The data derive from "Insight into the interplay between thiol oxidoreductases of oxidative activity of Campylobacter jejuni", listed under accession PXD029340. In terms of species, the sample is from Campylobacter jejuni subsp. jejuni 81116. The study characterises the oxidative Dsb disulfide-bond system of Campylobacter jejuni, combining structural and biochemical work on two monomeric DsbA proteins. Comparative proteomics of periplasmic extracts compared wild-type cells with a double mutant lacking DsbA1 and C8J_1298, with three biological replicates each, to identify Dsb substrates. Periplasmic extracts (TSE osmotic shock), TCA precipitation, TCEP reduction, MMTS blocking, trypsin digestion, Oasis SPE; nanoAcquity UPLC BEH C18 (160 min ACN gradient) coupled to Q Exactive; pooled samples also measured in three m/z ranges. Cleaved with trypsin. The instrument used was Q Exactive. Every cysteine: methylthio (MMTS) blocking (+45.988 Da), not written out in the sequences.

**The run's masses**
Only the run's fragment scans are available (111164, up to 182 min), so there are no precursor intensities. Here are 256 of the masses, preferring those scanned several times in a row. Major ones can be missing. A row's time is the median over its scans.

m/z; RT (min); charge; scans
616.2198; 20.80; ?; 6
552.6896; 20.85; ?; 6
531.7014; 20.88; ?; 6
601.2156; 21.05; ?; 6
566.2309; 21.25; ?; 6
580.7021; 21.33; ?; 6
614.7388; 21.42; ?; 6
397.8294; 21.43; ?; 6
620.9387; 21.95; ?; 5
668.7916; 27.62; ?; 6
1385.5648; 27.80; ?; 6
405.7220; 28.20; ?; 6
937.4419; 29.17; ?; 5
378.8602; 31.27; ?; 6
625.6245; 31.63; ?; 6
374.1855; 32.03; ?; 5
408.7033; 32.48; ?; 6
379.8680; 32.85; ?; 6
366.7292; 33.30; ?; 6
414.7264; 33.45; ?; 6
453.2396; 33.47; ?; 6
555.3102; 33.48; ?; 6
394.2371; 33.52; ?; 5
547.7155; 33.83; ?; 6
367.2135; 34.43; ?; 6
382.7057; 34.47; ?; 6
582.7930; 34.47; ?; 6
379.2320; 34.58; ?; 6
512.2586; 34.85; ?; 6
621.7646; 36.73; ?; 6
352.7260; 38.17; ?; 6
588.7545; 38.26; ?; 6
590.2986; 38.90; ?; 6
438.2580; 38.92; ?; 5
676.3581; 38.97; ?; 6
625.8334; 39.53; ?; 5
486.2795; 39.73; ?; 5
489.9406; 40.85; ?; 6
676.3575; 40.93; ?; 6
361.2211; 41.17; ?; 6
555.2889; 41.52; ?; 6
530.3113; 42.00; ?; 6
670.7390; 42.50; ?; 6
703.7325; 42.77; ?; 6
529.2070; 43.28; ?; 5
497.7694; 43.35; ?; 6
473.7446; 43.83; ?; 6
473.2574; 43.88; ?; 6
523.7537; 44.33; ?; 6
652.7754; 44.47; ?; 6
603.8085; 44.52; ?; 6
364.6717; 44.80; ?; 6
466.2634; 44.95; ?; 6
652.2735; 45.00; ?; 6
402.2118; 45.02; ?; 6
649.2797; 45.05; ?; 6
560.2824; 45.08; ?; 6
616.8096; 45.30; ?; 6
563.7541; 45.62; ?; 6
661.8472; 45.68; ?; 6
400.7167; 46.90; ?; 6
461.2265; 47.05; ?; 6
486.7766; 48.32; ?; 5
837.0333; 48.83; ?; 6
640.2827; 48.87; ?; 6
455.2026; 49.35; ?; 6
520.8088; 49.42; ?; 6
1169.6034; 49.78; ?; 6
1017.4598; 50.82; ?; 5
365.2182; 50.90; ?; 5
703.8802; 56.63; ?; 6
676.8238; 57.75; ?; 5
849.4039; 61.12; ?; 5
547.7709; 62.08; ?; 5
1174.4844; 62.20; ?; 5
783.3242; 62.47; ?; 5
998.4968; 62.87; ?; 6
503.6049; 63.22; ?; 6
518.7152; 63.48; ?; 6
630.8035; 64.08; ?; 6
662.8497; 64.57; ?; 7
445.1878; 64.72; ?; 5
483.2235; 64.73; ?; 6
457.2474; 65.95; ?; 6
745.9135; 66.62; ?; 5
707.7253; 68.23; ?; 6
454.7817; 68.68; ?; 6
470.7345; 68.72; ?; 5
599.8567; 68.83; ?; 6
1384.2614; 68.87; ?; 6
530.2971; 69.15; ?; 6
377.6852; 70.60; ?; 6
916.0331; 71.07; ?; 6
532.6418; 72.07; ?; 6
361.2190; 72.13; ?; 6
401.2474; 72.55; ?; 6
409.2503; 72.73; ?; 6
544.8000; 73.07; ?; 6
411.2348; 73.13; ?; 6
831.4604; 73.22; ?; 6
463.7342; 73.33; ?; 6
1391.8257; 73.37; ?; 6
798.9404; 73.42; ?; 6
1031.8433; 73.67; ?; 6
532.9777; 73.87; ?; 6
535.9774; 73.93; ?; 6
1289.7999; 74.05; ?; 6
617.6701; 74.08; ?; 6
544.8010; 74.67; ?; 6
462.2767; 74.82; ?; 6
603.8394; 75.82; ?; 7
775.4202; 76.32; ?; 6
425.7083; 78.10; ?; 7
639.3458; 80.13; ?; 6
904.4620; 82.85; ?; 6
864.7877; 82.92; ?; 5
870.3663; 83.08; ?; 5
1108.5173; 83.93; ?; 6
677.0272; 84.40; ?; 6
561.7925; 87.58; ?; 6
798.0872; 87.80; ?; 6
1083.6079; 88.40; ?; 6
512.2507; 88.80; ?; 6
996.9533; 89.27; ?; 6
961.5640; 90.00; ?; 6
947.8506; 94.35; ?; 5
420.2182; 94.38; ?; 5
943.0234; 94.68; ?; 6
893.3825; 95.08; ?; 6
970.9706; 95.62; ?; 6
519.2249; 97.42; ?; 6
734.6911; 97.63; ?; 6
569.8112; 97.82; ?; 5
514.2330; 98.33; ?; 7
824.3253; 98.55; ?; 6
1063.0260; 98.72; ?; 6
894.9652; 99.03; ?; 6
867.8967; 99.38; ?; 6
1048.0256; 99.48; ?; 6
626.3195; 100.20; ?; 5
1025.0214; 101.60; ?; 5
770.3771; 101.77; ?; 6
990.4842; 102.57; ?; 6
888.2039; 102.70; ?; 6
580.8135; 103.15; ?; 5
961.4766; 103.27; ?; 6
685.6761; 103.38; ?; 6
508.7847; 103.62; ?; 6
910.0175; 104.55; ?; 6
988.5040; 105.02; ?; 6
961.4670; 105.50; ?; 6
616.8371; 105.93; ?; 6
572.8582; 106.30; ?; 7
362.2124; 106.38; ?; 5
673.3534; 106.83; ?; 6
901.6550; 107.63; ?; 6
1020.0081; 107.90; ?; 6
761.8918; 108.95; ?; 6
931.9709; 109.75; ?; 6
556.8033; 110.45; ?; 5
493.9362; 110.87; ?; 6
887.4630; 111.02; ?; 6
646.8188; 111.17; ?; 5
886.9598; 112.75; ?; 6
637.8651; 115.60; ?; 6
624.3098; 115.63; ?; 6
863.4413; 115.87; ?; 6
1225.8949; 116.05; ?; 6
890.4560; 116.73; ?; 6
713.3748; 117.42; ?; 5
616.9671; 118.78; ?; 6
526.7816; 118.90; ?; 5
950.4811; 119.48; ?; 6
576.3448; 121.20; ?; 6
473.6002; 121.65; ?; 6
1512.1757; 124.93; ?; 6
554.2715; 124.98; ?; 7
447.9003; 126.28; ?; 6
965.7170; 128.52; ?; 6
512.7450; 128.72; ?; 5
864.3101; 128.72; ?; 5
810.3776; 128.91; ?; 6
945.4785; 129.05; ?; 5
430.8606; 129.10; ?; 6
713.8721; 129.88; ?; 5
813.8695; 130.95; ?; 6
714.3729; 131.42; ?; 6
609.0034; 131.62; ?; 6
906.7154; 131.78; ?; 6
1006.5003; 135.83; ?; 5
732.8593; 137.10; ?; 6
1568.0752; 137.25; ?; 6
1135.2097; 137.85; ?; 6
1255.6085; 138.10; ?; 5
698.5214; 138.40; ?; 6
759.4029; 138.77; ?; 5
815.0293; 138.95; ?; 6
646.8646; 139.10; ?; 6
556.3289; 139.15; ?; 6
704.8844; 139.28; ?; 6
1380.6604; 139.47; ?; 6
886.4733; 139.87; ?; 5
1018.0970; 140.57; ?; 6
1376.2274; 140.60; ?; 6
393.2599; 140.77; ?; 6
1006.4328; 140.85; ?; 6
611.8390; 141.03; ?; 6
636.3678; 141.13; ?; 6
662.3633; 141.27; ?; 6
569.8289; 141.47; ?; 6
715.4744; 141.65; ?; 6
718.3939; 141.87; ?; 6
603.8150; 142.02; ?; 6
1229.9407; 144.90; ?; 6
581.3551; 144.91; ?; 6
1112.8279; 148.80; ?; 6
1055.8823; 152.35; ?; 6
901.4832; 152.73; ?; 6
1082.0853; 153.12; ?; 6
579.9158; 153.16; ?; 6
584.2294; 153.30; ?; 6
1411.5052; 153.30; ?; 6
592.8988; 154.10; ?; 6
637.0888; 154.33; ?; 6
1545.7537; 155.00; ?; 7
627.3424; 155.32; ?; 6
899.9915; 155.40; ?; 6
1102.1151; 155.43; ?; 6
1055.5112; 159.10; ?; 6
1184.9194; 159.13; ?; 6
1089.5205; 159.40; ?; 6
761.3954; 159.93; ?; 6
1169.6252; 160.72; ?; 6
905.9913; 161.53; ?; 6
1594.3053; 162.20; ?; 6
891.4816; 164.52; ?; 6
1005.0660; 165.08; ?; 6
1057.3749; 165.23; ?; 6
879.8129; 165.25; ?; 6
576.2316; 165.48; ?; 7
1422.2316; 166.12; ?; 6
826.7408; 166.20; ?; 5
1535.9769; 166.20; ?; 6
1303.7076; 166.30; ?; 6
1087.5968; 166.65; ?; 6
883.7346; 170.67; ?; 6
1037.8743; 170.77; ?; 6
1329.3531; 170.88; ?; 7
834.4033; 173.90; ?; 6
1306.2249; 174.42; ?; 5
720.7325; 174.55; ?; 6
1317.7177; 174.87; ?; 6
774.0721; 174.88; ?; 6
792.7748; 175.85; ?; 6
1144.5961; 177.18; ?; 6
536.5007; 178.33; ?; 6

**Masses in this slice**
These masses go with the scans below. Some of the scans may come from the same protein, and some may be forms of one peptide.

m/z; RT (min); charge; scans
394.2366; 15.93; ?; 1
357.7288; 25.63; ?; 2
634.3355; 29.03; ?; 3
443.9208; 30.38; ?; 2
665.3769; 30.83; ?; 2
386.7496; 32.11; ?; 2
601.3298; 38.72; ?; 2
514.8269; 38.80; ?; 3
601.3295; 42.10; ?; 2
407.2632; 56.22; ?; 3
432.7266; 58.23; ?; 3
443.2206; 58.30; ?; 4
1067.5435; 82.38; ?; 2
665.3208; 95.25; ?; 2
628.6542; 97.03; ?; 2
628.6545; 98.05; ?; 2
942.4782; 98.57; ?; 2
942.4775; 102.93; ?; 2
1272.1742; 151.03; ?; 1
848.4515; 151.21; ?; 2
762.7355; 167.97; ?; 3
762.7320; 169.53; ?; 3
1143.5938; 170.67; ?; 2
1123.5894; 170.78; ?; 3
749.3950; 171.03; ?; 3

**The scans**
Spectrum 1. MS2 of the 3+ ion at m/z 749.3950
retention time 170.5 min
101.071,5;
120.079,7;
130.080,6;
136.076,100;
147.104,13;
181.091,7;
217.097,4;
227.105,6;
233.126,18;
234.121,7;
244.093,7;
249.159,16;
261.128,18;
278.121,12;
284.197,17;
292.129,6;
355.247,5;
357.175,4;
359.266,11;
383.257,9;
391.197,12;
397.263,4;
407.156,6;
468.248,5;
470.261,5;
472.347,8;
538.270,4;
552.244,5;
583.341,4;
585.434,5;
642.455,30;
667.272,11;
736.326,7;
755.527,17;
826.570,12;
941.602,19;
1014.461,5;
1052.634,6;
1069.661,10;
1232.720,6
Candidates:
  IYNFSEPYYQDAIGLLVLK (confidence 99%)
From: Major cell-binding factor (peb1A, Q0P9X8)
Ion assignments:
101.071 → immonium Q
120.079 → immonium F
136.076 → immonium Y
227.105 → internal EP
244.093 → internal QD
249.159 → a2
284.197 → internal IGL
292.129 → internal YQ
357.175 → internal DAIG
359.266 → y3
391.197 → b3
407.156 → internal YQD
472.347 → y4
538.270 → b4
552.244 → internal PYYQ
585.434 → y5
642.455 → y6
667.272 → internal PYYQD
736.326 → b6-H2O
755.527 → y7
826.570 → y8
941.602 → y9
1014.461 → b8
1052.634 → y10-NH3
1069.661 → y10
1232.720 → y11

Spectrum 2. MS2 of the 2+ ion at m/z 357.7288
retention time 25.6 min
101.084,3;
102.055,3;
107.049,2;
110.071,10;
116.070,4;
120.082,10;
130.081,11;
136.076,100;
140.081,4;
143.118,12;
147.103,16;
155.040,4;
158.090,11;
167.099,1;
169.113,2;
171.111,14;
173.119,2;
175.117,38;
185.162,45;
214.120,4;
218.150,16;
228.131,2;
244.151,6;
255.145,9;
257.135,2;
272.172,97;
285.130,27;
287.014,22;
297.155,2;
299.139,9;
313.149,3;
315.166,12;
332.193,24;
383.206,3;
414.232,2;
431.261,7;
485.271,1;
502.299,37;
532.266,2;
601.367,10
Candidates:
  LVAVNAK (confidence 95%)
From: Major cell-binding factor (peb1A, Q0P9X8)
Ion assignments:
218.150 → y2
315.166 → y3-NH3
332.193 → y3
414.232 → y4-NH3
431.261 → y4
485.271 → y5-NH3
502.299 → y5
601.367 → y6

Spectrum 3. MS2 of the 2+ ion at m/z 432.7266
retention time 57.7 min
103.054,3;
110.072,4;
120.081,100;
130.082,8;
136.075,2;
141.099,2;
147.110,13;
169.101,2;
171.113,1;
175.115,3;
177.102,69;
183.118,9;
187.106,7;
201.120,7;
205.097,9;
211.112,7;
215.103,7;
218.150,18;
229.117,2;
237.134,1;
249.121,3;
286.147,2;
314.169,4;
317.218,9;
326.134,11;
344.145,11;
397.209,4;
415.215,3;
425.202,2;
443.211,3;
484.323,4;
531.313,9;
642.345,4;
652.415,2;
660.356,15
Candidates:
  GFEVDVAK (confidence 98%)
From: Major cell-binding factor (peb1A, Q0P9X8)
Ion assignments:
120.081 → immonium F
147.110 → y1
171.113 → internal VA
177.102 → a2
187.106 → internal VD-CO
205.097 → b2
215.103 → internal VD
218.150 → y2
229.117 → internal EV
314.169 → internal VDV
317.218 → y3
326.134 → internal EVD-H2O
344.145 → internal EVD
415.215 → y4-NH3
443.211 → internal EVDV
531.313 → y5
642.345 → y6-H2O
660.356 → y6

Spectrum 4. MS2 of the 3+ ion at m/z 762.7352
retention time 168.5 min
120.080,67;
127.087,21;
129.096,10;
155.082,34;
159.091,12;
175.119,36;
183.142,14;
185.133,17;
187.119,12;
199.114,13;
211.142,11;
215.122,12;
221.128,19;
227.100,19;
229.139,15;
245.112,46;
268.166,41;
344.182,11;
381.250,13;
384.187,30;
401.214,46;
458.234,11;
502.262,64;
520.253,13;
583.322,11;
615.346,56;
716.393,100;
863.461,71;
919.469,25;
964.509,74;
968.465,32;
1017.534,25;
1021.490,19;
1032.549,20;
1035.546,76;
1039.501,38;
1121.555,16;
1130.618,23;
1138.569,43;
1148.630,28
Candidates:
  GPLLDNGSVDAVIATFTITPER (confidence 99%)
From: Major cell-binding factor (peb1A, Q0P9X8)
Ion assignments:
120.080 → immonium F
127.087 → a2
155.082 → b2
175.119 → y1
227.100 → internal PE
268.166 → b3
381.250 → b4
384.187 → y3-NH3
401.214 → y3
502.262 → y4
615.346 → y5
716.393 → y6
863.461 → y7
964.509 → y8
968.465 → b10
1017.534 → y9-H2O
1021.490 → b11-H2O
1035.546 → y9
1039.501 → b11
1121.555 → b12-NH3
1130.618 → y10-H2O
1138.569 → b12
1148.630 → y10

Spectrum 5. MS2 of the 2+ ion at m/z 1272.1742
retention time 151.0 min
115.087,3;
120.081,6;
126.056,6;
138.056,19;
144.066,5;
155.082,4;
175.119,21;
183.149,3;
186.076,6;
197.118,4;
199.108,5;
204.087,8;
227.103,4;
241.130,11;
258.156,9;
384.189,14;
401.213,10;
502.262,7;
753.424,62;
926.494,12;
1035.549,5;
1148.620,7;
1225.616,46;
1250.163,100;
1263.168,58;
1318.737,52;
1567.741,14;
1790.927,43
Relative to scan 4, this peptide measures about 257.15 Da heavier. Recurring here: scan 4's y1, y3, y4, y9 and y10. Moved by the same mass: that scan's b10 to 1225.616 (b12 here).
Candidates:
  TRGPLLDNGSVDAVIATFTITPER (confidence 90%)
From: Major cell-binding factor (peb1A, Q0P9X8)
Ion assignments:
120.081 → immonium F
155.082 → internal GP
175.119 → y1
199.108 → internal TP
227.103 → internal PE
241.130 → b2-NH3
258.156 → b2
384.189 → y3-NH3
401.213 → y3
502.262 → y4
753.424 → b7
1035.549 → y9
1148.620 → y10
1225.616 → b12
1263.168 → p-H2O^2
1318.737 → y12
1790.927 → y17

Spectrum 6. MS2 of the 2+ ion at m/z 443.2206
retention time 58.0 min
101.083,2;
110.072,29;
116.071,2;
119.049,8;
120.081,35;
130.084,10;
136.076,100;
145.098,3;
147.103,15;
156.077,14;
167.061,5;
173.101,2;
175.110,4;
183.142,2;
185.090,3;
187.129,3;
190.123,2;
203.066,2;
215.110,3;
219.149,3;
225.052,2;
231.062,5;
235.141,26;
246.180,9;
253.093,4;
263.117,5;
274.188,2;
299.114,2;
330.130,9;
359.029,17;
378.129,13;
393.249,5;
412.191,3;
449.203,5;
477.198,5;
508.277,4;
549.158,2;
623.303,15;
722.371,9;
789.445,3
Candidates:
  YVDDFVK (confidence 99%)
From: Major cell-binding factor (peb1A, Q0P9X8)
Ion assignments:
120.081 → immonium F
130.084 → y1-NH3
136.076 → immonium Y
203.066 → internal DD-CO
231.062 → internal DD
235.141 → a2
246.180 → y2
330.130 → internal VDD
378.129 → internal DDF
393.249 → y3
477.198 → internal VDDF
508.277 → y4
623.303 → y5
722.371 → y6

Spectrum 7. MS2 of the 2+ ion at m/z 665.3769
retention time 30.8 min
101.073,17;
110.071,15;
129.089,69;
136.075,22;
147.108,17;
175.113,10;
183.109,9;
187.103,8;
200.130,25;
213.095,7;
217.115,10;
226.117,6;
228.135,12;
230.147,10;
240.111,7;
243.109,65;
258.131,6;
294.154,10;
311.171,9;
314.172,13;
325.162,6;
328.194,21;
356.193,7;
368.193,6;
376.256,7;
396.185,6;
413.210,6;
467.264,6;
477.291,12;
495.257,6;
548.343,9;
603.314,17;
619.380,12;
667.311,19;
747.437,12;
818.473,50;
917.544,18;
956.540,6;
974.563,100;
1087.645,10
Candidates:
  GANIGVAQAATTKK (confidence 99%)
From: Major cell-binding factor (peb1A, Q0P9X8)
Ion assignments:
228.135 → internal NI
243.109 → b3
356.193 → b4
376.256 → y3
396.185 → b5-NH3
413.210 → b5
495.257 → b6-NH3
548.343 → y5
619.380 → y6
747.437 → y7
818.473 → y8
917.544 → y9
974.563 → y10
1087.645 → y11

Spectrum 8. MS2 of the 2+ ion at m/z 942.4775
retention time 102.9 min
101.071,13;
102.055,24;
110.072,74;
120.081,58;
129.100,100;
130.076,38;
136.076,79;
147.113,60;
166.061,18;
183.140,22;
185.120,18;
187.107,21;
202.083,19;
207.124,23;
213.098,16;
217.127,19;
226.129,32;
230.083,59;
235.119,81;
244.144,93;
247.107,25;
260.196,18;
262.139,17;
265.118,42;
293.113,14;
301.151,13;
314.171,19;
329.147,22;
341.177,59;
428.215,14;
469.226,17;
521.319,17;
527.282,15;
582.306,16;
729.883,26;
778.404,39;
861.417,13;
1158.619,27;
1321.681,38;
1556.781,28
Candidates:
  NDVPHYALLDQATGEIK (confidence 90%)
From: Major cell-binding factor (peb1A, Q0P9X8)
Ion assignments:
101.071 → immonium Q
102.055 → immonium E
110.072 → immonium H
129.100 → y1-H2O
136.076 → immonium Y
147.113 → y1
202.083 → a2
260.196 → y2
301.151 → a3
329.147 → b3
428.215 → internal LDQA
729.883 → y13^2
778.404 → y14^2
861.417 → y8
1158.619 → y11
1321.681 → y12

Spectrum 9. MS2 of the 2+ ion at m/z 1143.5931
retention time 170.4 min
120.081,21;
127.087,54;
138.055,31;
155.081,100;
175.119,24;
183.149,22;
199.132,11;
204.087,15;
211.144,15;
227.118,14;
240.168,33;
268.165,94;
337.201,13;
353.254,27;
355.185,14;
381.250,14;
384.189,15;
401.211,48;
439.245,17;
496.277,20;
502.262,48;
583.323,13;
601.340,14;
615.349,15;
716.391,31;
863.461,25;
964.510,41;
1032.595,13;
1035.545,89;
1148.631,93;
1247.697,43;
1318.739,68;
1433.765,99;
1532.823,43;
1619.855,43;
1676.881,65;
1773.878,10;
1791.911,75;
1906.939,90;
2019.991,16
Same neutral mass as scan 4, at another charge, but 2 min later. Recurring here: scan 4's y3, y4, y5, y6, y7, y8, y9 and y10.
Candidates:
  GPLLDNGSVDAVIATFTITPER (confidence 90%)
From: Major cell-binding factor (peb1A, Q0P9X8)
Ion assignments:
120.081 → immonium F
127.087 → a2
155.081 → b2
175.119 → y1
183.149 → internal PL-CO
211.144 → internal PL
240.168 → a3
268.165 → b3
353.254 → a4
381.250 → b4
384.189 → y3-NH3
401.211 → y3
496.277 → b5
502.262 → y4
615.349 → y5
716.391 → y6
863.461 → y7
964.510 → y8
1035.545 → y9
1148.631 → y10
1247.697 → y11
1318.739 → y12
1433.765 → y13
1532.823 → y14
1619.855 → y15
1676.881 → y16

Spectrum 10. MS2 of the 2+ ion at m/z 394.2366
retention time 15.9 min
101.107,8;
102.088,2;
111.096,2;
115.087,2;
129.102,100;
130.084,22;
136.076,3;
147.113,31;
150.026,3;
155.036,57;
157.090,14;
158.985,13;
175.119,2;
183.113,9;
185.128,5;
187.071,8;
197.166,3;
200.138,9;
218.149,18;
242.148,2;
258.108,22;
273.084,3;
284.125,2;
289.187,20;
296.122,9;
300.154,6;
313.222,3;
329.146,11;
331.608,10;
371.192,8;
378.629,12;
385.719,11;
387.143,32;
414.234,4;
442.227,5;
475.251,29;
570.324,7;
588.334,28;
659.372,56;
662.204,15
Candidates:
  KAIGEAAK (confidence 99%)
From: Major cell-binding factor (peb1A, Q0P9X8)
Ion assignments:
101.107 → a1
129.102 → y1-H2O
130.084 → y1-NH3
147.113 → y1
183.113 → b2-NH3
185.128 → internal AI
187.071 → internal GE
200.138 → b2
218.149 → y2
242.148 → internal AIG
258.108 → internal GEA
289.187 → y3
300.154 → internal IGE
313.222 → b3
329.146 → internal GEAA
371.192 → internal AIGE
385.719 → p-NH3^2
475.251 → y5
570.324 → b6
588.334 → y6
659.372 → y7

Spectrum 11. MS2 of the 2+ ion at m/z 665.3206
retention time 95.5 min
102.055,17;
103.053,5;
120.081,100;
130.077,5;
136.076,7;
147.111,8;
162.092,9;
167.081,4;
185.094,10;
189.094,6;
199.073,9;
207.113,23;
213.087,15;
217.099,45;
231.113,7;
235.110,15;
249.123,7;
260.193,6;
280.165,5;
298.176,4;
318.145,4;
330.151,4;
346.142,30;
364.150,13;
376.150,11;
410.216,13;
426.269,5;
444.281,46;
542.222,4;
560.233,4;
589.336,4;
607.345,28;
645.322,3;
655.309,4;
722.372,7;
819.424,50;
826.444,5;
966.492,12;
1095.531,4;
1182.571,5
Candidates:
  FSEFPDYPSIK (confidence 99%)
From: Major cell-binding factor (peb1A, Q0P9X8)
Ion assignments:
102.055 → immonium E
120.081 → immonium F
136.076 → immonium Y
147.111 → y1
167.081 → internal PS-H2O
185.094 → internal PS
207.113 → a2
213.087 → internal PD
217.099 → b2-H2O
235.110 → b2
260.193 → y2
280.165 → internal PSI-H2O
298.176 → internal PSI
346.142 → b3-H2O
364.150 → b3
376.150 → internal PDY
410.216 → y7^2
426.269 → y4-H2O
444.281 → y4
560.233 → internal PDYPS
589.336 → y5-H2O
607.345 → y5
722.372 → y6
819.424 → y7
966.492 → y8
1095.531 → y9
1182.571 → y10

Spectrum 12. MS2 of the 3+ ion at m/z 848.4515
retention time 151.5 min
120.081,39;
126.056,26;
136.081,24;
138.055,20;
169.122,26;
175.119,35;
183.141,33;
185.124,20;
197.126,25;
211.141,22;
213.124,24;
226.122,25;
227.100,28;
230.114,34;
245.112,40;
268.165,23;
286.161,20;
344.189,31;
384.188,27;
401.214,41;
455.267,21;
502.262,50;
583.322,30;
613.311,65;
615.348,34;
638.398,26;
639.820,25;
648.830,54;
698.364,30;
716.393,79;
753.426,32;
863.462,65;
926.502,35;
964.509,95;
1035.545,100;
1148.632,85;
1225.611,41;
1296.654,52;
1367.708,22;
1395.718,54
The same neutral mass as scan 5, in a different charge state and at about the same time. The peaks in common include that scan's b7, b12, y1, y3, y4, y9 and y10.
Candidates:
  TRGPLLDNGSVDAVIATFTITPER (confidence 99%)
From: Major cell-binding factor (peb1A, Q0P9X8)
Ion assignments:
120.081 → immonium F
175.119 → y1
268.165 → internal GPL
384.188 → y3-NH3
401.214 → y3
502.262 → y4
613.311 → b12^2
615.348 → y5
638.398 → b6
639.820 → b13-H2O^2
648.830 → b13^2
698.364 → b14^2
716.393 → y6
753.426 → b7
863.462 → y7
964.509 → y8
1035.545 → y9
1148.632 → y10
1225.611 → b12
1296.654 → b13
1395.718 → b14

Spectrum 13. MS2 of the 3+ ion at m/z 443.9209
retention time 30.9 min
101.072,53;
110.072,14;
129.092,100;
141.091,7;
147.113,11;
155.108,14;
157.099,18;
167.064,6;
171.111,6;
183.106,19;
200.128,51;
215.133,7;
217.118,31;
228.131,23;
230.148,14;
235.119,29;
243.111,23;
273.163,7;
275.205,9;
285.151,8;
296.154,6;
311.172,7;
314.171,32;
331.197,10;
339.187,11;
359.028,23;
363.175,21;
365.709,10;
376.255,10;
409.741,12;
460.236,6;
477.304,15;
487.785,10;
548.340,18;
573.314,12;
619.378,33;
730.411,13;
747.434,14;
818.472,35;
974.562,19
Same neutral mass as scan 7, at another charge and at about the same time. The peaks in common include that scan's b3, y3, y5, y6, y7, y8 and y10.
Candidates:
  GANIGVAQAATTKK (confidence 99%)
From: Major cell-binding factor (peb1A, Q0P9X8)
Ion assignments:
101.072 → a2
147.113 → y1
230.148 → y4-H2O^2
243.111 → b3
275.205 → y2
331.197 → internal TTK
365.709 → y7-NH3^2
376.255 → y3
409.741 → y8^2
477.304 → y4
487.785 → y10^2
548.340 → y5
619.378 → y6
730.411 → y7-NH3
747.434 → y7
818.472 → y8
974.562 → y10

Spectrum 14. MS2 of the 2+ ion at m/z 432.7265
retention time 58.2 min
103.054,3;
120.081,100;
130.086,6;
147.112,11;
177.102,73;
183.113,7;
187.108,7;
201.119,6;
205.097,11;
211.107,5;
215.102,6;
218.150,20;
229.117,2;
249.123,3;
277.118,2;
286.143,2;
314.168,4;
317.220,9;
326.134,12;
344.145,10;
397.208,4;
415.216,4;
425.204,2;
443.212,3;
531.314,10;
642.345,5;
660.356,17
The same precursor as scan 3. The peaks in common include that scan's b2, y1, y2, y3, y5 and y6.
Candidates:
  GFEVDVAK (confidence 98%)
From: Major cell-binding factor (peb1A, Q0P9X8)
Ion assignments:
120.081 → immonium F
130.086 → y1-NH3
147.112 → y1
177.102 → a2
187.108 → internal VD-CO
205.097 → b2
211.107 → internal EV-H2O
215.102 → internal VD
218.150 → y2
229.117 → internal EV
249.123 → internal FE-CO
277.118 → internal FE
317.220 → y3
326.134 → internal EVD-H2O
344.145 → internal EVD
415.216 → y4-NH3
443.212 → internal EVDV
531.314 → y5
642.345 → y6-H2O
660.356 → y6

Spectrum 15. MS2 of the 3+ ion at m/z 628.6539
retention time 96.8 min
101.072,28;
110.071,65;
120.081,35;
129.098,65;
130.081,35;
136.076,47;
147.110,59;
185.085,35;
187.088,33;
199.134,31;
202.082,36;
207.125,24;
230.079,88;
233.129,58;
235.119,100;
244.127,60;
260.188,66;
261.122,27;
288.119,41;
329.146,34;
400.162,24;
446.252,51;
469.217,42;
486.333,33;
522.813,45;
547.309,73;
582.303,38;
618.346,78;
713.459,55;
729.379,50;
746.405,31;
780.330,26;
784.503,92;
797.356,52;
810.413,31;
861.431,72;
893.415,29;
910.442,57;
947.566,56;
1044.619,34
The same neutral mass as scan 8, in a different charge state, but 6 min earlier. Recurring here: scan 8's b3, y1 and y8.
Candidates:
  NDVPHYALLDQATGEIK (confidence 99%)
From: Major cell-binding factor (peb1A, Q0P9X8)
Ion assignments:
101.072 → immonium Q
110.071 → immonium H
136.076 → immonium Y
147.110 → y1
202.082 → a2
207.125 → internal PH-CO
230.079 → b2
235.119 → internal PH
288.119 → internal TGE
329.146 → b3
469.217 → internal PHYA
547.309 → y5
582.303 → internal PHYAL
618.346 → y6
729.379 → y7-NH3
746.405 → y7
780.330 → b7-NH3
797.356 → b7
861.431 → y8
893.415 → b8-NH3
910.442 → b8

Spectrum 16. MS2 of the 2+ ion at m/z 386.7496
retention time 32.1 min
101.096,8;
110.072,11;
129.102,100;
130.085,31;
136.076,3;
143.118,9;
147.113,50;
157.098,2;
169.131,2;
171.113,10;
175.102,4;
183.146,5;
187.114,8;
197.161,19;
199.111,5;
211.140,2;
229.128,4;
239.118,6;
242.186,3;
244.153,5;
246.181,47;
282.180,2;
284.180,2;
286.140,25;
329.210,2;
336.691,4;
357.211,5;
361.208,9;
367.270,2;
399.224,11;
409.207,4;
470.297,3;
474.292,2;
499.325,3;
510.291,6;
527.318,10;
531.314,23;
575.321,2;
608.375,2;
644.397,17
Candidates:
  KIGIDVK (confidence 99%)
From: Major cell-binding factor (peb1A, Q0P9X8)
Ion assignments:
129.102 → y1-H2O
130.085 → y1-NH3
143.118 → internal IG-CO
147.113 → y1
171.113 → internal IG
242.186 → b2
246.181 → y2
282.180 → b3-NH3
286.140 → internal GID
361.208 → y3
399.224 → internal IGID
474.292 → y4
499.325 → a5
510.291 → b5-NH3
527.318 → b5
531.314 → y5
608.375 → b6-H2O
644.397 → y6

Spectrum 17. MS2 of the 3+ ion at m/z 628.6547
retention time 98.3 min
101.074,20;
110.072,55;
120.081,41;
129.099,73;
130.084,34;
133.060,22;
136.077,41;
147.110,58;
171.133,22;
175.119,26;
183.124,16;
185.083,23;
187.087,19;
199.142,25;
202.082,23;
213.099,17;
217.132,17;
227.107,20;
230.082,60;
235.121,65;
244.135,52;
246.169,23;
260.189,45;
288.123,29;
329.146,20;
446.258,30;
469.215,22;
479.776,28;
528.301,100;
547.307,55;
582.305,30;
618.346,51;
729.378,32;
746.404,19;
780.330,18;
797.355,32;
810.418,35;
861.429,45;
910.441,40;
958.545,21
Same neutral mass as scan 8, in a different charge state, but 5 min earlier. Recurring here: scan 8's b3, y1 and y8.
Candidates:
  NDVPHYALLDQATGEIK (confidence 99%)
From: Major cell-binding factor (peb1A, Q0P9X8)
Ion assignments:
110.072 → immonium H
130.084 → y1-NH3
136.077 → immonium Y
147.110 → y1
202.082 → a2
329.146 → b3
446.258 → y4
547.307 → y5
582.305 → internal PHYAL
618.346 → y6
729.378 → y7-NH3
746.404 → y7
780.330 → b7-NH3
797.355 → b7
861.429 → y8
910.441 → b8

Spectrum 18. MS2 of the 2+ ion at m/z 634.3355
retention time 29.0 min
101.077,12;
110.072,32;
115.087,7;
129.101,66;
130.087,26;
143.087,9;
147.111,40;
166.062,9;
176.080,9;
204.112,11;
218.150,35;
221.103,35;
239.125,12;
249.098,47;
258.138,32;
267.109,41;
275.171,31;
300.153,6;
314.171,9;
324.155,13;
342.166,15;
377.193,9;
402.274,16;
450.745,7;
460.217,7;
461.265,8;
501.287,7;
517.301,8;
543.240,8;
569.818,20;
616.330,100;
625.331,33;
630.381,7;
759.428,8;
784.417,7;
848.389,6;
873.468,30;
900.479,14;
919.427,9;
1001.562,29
Candidates:
  EHKNEIDALAK (confidence 99%)
From: Major cell-binding factor (peb1A, Q0P9X8)
Ion assignments:
110.072 → immonium H
129.101 → y1-H2O
130.087 → y1-NH3
147.111 → y1
218.150 → y2
249.098 → b2-H2O
267.109 → b2
300.153 → internal IDA
377.193 → b3-H2O
402.274 → y4
460.217 → b8-H2O^2
501.287 → y9^2
517.301 → y5
569.818 → y10^2
625.331 → p-H2O^2
630.381 → y6
759.428 → y7
848.389 → b7-H2O
873.468 → y8
919.427 → b8-H2O
1001.562 → y9

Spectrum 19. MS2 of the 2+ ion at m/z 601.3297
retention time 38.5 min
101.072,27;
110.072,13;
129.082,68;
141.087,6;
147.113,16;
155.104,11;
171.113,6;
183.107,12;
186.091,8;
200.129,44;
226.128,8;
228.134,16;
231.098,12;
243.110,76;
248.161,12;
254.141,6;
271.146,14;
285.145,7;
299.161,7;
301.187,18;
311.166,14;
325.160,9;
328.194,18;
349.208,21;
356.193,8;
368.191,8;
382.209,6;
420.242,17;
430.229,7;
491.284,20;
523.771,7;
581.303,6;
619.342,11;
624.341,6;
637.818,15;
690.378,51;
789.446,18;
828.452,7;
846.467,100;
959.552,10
Compared with scan 7, the neutral mass is about 128.09 Da lighter. Recurring here: scan 7's b3 and b4. Moved by the same mass: that scan's y3 to 248.161 (y2 here), y5 to 420.242 (y4 here), y6 to 491.284 (y5 here), y7 to 619.342 (y6 here), y8 to 690.378 (y7 here).
Candidates:
  GANIGVAQAATTK (confidence 99%)
From: Major cell-binding factor (peb1A, Q0P9X8)
Ion assignments:
101.072 → a2
147.113 → y1
171.113 → internal IG
228.134 → internal NI
243.110 → b3
248.161 → y2
349.208 → y3
356.193 → b4
420.242 → y4
491.284 → y5
619.342 → y6
690.378 → y7
789.446 → y8
828.452 → y9-H2O
846.467 → y9
959.552 → y10

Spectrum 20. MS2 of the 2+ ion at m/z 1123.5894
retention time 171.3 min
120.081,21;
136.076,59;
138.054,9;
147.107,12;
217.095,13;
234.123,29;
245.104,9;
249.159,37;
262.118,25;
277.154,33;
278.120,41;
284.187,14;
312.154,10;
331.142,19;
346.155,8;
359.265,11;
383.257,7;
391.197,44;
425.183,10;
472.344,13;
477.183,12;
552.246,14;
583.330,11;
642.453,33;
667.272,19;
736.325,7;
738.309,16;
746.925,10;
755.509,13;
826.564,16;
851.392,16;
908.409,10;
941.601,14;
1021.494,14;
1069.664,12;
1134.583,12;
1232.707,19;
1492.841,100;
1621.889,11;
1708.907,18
Same neutral mass as scan 1, at another charge. The peaks in common include scan 1's b3, y3, y4, y6, y8, y9, y10 and y11.
Candidates:
  IYNFSEPYYQDAIGLLVLK (confidence 99%)
From: Major cell-binding factor (peb1A, Q0P9X8)
Ion assignments:
120.081 → immonium F
136.076 → immonium Y
234.123 → internal NF-CO
249.159 → a2
262.118 → internal NF
277.154 → b2
359.265 → y3
391.197 → b3
425.183 → internal YNF
472.344 → y4
552.246 → internal PYYQ
642.453 → y6
667.272 → internal PYYQD
736.325 → b6-H2O
738.309 → internal PYYQDA
746.925 → y13^2
826.564 → y8
851.392 → b7
941.601 → y9
1069.664 → y10
1232.707 → y11
1492.841 → y13
1621.889 → y14
1708.907 → y15

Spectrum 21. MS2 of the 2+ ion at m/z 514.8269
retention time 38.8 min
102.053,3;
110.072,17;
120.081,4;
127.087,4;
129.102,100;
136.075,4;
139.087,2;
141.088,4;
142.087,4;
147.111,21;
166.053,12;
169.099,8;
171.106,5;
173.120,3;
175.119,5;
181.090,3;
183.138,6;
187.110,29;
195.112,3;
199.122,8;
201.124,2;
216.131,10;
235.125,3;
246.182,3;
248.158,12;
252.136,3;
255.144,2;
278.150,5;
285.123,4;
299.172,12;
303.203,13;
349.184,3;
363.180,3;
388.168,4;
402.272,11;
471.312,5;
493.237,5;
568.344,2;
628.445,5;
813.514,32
Candidates:
  SKGQLIVGVK (confidence 99%)
From: Major cell-binding factor (peb1A, Q0P9X8)
Ion assignments:
129.102 → y1-H2O
147.111 → y1
216.131 → b2
246.182 → y2
255.144 → b3-H2O
299.172 → internal GQL
303.203 → y3
402.272 → y4
471.312 → y9^2
628.445 → y6
813.514 → y8

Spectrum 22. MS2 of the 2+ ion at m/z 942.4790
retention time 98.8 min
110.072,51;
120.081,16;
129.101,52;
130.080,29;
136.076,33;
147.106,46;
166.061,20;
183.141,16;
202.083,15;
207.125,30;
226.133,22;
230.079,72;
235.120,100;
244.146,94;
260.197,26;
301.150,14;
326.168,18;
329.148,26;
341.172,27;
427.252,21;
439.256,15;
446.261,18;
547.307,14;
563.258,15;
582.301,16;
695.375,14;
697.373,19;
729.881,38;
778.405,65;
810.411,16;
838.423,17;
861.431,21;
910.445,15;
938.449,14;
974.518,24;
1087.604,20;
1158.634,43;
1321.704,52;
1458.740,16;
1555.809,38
Same neutral mass as scan 17, at another charge. Shared peaks include that scan's b3, b8, y4, y5 and y8.
Candidates:
  NDVPHYALLDQATGEIK (confidence 99%)
From: Major cell-binding factor (peb1A, Q0P9X8)
Ion assignments:
110.072 → immonium H
129.101 → y1-H2O
136.076 → immonium Y
202.083 → a2
207.125 → internal PH-CO
230.079 → b2
235.120 → internal PH
260.197 → y2
301.150 → a3
329.148 → b3
446.261 → y4
547.307 → y5
563.258 → b5
582.301 → internal PHYAL
729.881 → y13^2
778.405 → y14^2
861.431 → y8
910.445 → b8
974.518 → y9
1087.604 → y10
1158.634 → y11
1321.704 → y12
1458.740 → y13
1555.809 → y14

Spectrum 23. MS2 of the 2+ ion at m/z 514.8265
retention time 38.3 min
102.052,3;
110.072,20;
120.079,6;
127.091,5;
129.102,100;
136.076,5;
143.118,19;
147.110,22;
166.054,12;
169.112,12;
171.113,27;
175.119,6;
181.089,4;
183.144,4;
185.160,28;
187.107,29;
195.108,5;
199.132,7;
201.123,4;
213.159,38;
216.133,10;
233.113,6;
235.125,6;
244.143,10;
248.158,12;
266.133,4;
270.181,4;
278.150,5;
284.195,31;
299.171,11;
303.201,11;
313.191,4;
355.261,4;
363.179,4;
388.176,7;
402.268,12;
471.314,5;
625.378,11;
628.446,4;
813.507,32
Same precursor as scan 21. Recurring here: that scan's b2, y1, y3, y4, y6, y8 and y9^2.
Candidates:
  SKGQLIVGVK (confidence 99%)
From: Major cell-binding factor (peb1A, Q0P9X8)
Ion assignments:
129.102 → y1-H2O
147.110 → y1
216.133 → b2
303.201 → y3
402.268 → y4
471.314 → y9^2
628.446 → y6
813.507 → y8

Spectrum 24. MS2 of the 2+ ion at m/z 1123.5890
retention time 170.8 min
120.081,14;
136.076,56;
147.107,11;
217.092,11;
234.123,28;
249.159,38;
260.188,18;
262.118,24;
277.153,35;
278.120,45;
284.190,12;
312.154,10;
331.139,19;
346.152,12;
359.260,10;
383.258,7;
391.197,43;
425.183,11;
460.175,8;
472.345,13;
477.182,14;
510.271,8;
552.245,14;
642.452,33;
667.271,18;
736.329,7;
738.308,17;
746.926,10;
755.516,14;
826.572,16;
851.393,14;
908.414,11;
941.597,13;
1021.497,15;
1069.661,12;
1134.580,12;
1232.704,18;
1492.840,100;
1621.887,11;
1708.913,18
Same neutral mass as scan 1, at another charge and at about the same time. Recurring here: scan 1's b3, y3, y4, y6, y8, y9, y10 and y11.
Candidates:
  IYNFSEPYYQDAIGLLVLK (confidence 99%)
From: Major cell-binding factor (peb1A, Q0P9X8)
Ion assignments:
120.081 → immonium F
136.076 → immonium Y
234.123 → internal NF-CO
249.159 → a2
262.118 → internal NF
277.153 → b2
359.260 → y3
391.197 → b3
425.183 → internal YNF
472.345 → y4
552.245 → internal PYYQ
642.452 → y6
667.271 → internal PYYQD
736.329 → b6-H2O
738.308 → internal PYYQDA
746.926 → y13^2
826.572 → y8
851.393 → b7
941.597 → y9
1069.661 → y10
1232.704 → y11
1492.840 → y13
1621.887 → y14
1708.913 → y15

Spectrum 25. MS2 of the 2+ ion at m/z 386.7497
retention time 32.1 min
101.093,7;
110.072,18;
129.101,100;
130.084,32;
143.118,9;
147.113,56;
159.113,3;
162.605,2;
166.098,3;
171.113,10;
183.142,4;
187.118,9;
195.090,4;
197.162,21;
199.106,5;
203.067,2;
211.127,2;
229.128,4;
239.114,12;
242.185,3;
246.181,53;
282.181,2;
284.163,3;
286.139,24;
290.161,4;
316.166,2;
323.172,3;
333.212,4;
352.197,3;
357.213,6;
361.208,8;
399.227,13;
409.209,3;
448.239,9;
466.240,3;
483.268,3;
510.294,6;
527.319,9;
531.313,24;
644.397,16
Same precursor as scan 16 and at about the same time. Shared peaks include that scan's b2, b5, y1, y2, y3, y5 and y6.
Candidates:
  KIGIDVK (confidence 95%)
From: Major cell-binding factor (peb1A, Q0P9X8)
Ion assignments:
129.101 → y1-H2O
130.084 → y1-NH3
143.118 → internal IG-CO
147.113 → y1
171.113 → internal IG
242.185 → b2
246.181 → y2
282.181 → b3-NH3
286.139 → internal GID
361.208 → y3
399.227 → internal IGID
510.294 → b5-NH3
527.319 → b5
531.313 → y5
644.397 → y6
Likely interfering peptide: HTLNQIDSVK, charge 3, m/z 385.54; its peaks: b2 239.114, y3 333.212, b3 352.197, y4 448.239, b4 466.240

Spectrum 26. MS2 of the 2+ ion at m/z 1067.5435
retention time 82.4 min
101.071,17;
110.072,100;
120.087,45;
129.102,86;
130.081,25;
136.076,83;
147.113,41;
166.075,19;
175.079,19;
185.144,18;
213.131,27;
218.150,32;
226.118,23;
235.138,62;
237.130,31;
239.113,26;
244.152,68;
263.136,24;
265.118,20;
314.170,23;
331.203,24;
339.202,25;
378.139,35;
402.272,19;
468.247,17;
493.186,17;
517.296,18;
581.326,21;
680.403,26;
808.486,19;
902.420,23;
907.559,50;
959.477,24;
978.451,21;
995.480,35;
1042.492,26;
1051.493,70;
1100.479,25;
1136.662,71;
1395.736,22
Relative to scan 18, the neutral mass is about 866.42 Da heavier. Shared peaks include that scan's y1, y2, y4 and y5.
Candidates:
  YVDDFVKEHKNEIDALAK (confidence 90%)
From: Major cell-binding factor (peb1A, Q0P9X8)
Ion assignments:
110.072 → immonium H
129.102 → y1-H2O
136.076 → immonium Y
147.113 → y1
218.150 → y2
235.138 → a2
263.136 → b2
402.272 → y4
493.186 → b4
517.296 → y5
902.420 → b15^2
978.451 → b8-H2O
1395.736 → y12

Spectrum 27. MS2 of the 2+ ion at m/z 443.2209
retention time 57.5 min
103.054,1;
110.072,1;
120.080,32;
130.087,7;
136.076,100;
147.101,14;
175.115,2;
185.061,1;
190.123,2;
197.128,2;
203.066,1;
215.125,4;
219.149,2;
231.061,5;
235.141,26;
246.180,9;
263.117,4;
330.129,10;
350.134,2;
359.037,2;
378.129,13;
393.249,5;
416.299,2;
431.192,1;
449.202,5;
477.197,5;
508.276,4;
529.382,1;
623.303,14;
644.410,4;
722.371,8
Same precursor as scan 6. Recurring here: scan 6's y2, y3, y4, y5 and y6.
Candidates:
  YVDDFVK (confidence 99%)
From: Major cell-binding factor (peb1A, Q0P9X8)
Ion assignments:
120.080 → immonium F
130.087 → y1-NH3
136.076 → immonium Y
203.066 → internal DD-CO
231.061 → internal DD
235.141 → a2
246.180 → y2
330.129 → internal VDD
378.129 → internal DDF
393.249 → y3
477.197 → internal VDDF
508.276 → y4
623.303 → y5
722.371 → y6

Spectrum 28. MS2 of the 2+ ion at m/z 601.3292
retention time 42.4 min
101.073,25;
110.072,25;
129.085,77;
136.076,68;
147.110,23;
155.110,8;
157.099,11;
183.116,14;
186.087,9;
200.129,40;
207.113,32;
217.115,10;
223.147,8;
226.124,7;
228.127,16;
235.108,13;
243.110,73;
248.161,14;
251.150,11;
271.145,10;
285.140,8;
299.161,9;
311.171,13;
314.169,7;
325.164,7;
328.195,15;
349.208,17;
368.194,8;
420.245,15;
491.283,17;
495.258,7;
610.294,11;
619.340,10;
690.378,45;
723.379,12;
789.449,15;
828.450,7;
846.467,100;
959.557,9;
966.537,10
The same precursor as scan 19, but 4 min later. The peaks in common include that scan's y3, y4, y5, y6, y7, y8, y9 and y10.
Candidates:
  GANIGVAQAATTK (confidence 99%)
From: Major cell-binding factor (peb1A, Q0P9X8)
Ion assignments:
243.110 → b3
248.161 → y2
349.208 → y3
420.245 → y4
491.283 → y5
495.258 → b6-NH3
619.340 → y6
690.378 → y7
789.449 → y8
828.450 → y9-H2O
846.467 → y9
959.557 → y10

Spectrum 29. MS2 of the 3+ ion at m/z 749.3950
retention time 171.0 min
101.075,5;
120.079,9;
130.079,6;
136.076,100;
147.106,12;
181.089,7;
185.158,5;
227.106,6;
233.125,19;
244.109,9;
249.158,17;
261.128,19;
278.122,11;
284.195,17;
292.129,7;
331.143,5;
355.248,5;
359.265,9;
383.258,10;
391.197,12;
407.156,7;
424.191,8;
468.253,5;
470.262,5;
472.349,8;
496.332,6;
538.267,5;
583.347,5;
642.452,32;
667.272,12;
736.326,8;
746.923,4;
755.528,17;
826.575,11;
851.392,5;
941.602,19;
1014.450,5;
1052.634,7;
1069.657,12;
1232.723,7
The same precursor as scan 1. The peaks in common include that scan's b8, y3, y4, y6, y8, y9, y10 and y11.
Candidates:
  IYNFSEPYYQDAIGLLVLK (confidence 99%)
From: Major cell-binding factor (peb1A, Q0P9X8)
Ion assignments:
120.079 → immonium F
136.076 → immonium Y
249.158 → a2
284.195 → internal IGL
292.129 → internal YQ
359.265 → y3
391.197 → b3
407.156 → internal YQD
472.349 → y4
538.267 → b4
642.452 → y6
667.272 → internal PYYQD
736.326 → b6-H2O
746.923 → y13^2
826.575 → y8
851.392 → b7
941.602 → y9
1014.450 → b8
1052.634 → y10-NH3
1069.657 → y10
1232.723 → y11

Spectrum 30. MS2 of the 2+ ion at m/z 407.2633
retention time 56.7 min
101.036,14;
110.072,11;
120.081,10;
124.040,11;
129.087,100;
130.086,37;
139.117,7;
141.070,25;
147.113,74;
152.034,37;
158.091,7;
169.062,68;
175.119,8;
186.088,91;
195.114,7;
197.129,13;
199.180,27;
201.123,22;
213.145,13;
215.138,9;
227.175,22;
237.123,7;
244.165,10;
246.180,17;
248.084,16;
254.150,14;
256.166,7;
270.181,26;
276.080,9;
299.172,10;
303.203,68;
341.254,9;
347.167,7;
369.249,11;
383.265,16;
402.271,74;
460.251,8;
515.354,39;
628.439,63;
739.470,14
Against scan 23, the neutral mass is about 215.13 Da lighter. Recurring here: that scan's y1, y3, y4 and y6.
Candidates:
  GQLIVGVK (confidence 95%)
From: Major cell-binding factor (peb1A, Q0P9X8)
Ion assignments:
130.086 → y1-NH3
147.113 → y1
158.091 → a2
169.062 → b2-NH3
186.088 → b2
199.180 → internal LI-CO
227.175 → internal LI
246.180 → y2
256.166 → internal VGV
270.181 → internal IVG
299.172 → b3
303.203 → y3
369.249 → internal IVGV
383.265 → internal LIVG
402.271 → y4
515.354 → y5
628.439 → y6
739.470 → y7-NH3

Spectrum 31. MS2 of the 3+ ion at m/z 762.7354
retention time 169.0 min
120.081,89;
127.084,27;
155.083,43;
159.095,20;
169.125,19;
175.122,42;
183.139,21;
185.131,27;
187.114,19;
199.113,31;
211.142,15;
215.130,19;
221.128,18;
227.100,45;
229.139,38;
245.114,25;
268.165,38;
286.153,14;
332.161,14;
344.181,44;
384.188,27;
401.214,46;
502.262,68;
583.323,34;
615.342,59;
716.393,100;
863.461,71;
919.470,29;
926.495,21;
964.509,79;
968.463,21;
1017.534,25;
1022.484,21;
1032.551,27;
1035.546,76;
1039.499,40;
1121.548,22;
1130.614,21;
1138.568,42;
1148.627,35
Same precursor as scan 4. The peaks in common include scan 4's y3, y4, y5, y6, y7, y8, y9 and y10.
Candidates:
  GPLLDNGSVDAVIATFTITPER (confidence 99%)
From: Major cell-binding factor (peb1A, Q0P9X8)
Ion assignments:
120.081 → immonium F
155.083 → b2
175.122 → y1
211.142 → internal PL
268.165 → b3
286.153 → y2-H2O
384.188 → y3-NH3
401.214 → y3
502.262 → y4
615.342 → y5
716.393 → y6
863.461 → y7
964.509 → y8
968.463 → b10
1017.534 → y9-H2O
1022.484 → b11-NH3
1035.546 → y9
1039.499 → b11
1121.548 → b12-NH3
1130.614 → y10-H2O
1138.568 → b12
1148.627 → y10

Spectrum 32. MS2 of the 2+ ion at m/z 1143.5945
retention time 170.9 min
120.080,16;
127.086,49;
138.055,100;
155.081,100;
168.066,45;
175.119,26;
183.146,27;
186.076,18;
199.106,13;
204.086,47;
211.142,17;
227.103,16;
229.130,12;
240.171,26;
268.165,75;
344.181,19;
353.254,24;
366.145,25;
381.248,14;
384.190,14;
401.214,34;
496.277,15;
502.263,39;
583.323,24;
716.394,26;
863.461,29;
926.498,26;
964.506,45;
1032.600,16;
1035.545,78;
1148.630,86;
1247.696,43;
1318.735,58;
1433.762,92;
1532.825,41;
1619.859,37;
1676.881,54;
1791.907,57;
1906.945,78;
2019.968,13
The same precursor as scan 9. Shared peaks include scan 9's y9, y10, y11, y12, y13, y14, y15 and y16.
Candidates:
  GPLLDNGSVDAVIATFTITPER (confidence 90%)
From: Major cell-binding factor (peb1A, Q0P9X8)
Ion assignments:
120.080 → immonium F
127.086 → a2
155.081 → b2
175.119 → y1
199.106 → internal TP
211.142 → internal PL
227.103 → internal PE
240.171 → a3
268.165 → b3
353.254 → a4
381.248 → b4
384.190 → y3-NH3
401.214 → y3
496.277 → b5
502.263 → y4
716.394 → y6
863.461 → y7
964.506 → y8
1035.545 → y9
1148.630 → y10
1247.696 → y11
1318.735 → y12
1433.762 → y13
1532.825 → y14
1619.859 → y15
1676.881 → y16

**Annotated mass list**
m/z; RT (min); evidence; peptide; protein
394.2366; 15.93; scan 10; KAIGEAAK; peb1A
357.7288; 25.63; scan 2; LVAVNAK; peb1A
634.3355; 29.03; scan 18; EHKNEIDALAK; peb1A
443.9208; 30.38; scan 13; GANIGVAQAATTKK; peb1A
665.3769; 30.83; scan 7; GANIGVAQAATTKK; peb1A
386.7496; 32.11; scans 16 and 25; KIGIDVK; peb1A
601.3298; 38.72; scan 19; GANIGVAQAATTK; peb1A
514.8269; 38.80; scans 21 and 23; SKGQLIVGVK; peb1A
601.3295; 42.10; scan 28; GANIGVAQAATTK; peb1A
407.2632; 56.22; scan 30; GQLIVGVK; peb1A
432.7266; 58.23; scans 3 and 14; GFEVDVAK; peb1A
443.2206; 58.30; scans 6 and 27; YVDDFVK; peb1A
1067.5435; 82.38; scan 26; YVDDFVKEHKNEIDALAK; peb1A
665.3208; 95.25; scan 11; FSEFPDYPSIK; peb1A
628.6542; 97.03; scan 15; NDVPHYALLDQATGEIK; peb1A
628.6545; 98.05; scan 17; NDVPHYALLDQATGEIK; peb1A
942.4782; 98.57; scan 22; NDVPHYALLDQATGEIK; peb1A
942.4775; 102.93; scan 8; NDVPHYALLDQATGEIK; peb1A
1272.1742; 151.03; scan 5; TRGPLLDNGSVDAVIATFTITPER; peb1A
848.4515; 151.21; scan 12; TRGPLLDNGSVDAVIATFTITPER; peb1A
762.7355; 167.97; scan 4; GPLLDNGSVDAVIATFTITPER; peb1A
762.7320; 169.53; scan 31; GPLLDNGSVDAVIATFTITPER; peb1A
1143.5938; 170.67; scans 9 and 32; GPLLDNGSVDAVIATFTITPER; peb1A
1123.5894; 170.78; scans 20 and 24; IYNFSEPYYQDAIGLLVLK; peb1A
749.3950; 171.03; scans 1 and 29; IYNFSEPYYQDAIGLLVLK; peb1A

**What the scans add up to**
- Scans 1, 2, 3, 4, 5, 6, 7, 8, 9, 10, 11, 12, 13, 14, 15, 16, 17, 18, 19, 20, 21, 22, 23, 24, 25, 26, 27, 28, 29, 30, 31 and 32: 16 peptides of Major cell-binding factor (peb1A, Q0P9X8). These scans cover residues 36-70, 85-115, 118-136, 148-186 and 238-255 of its 259 residues.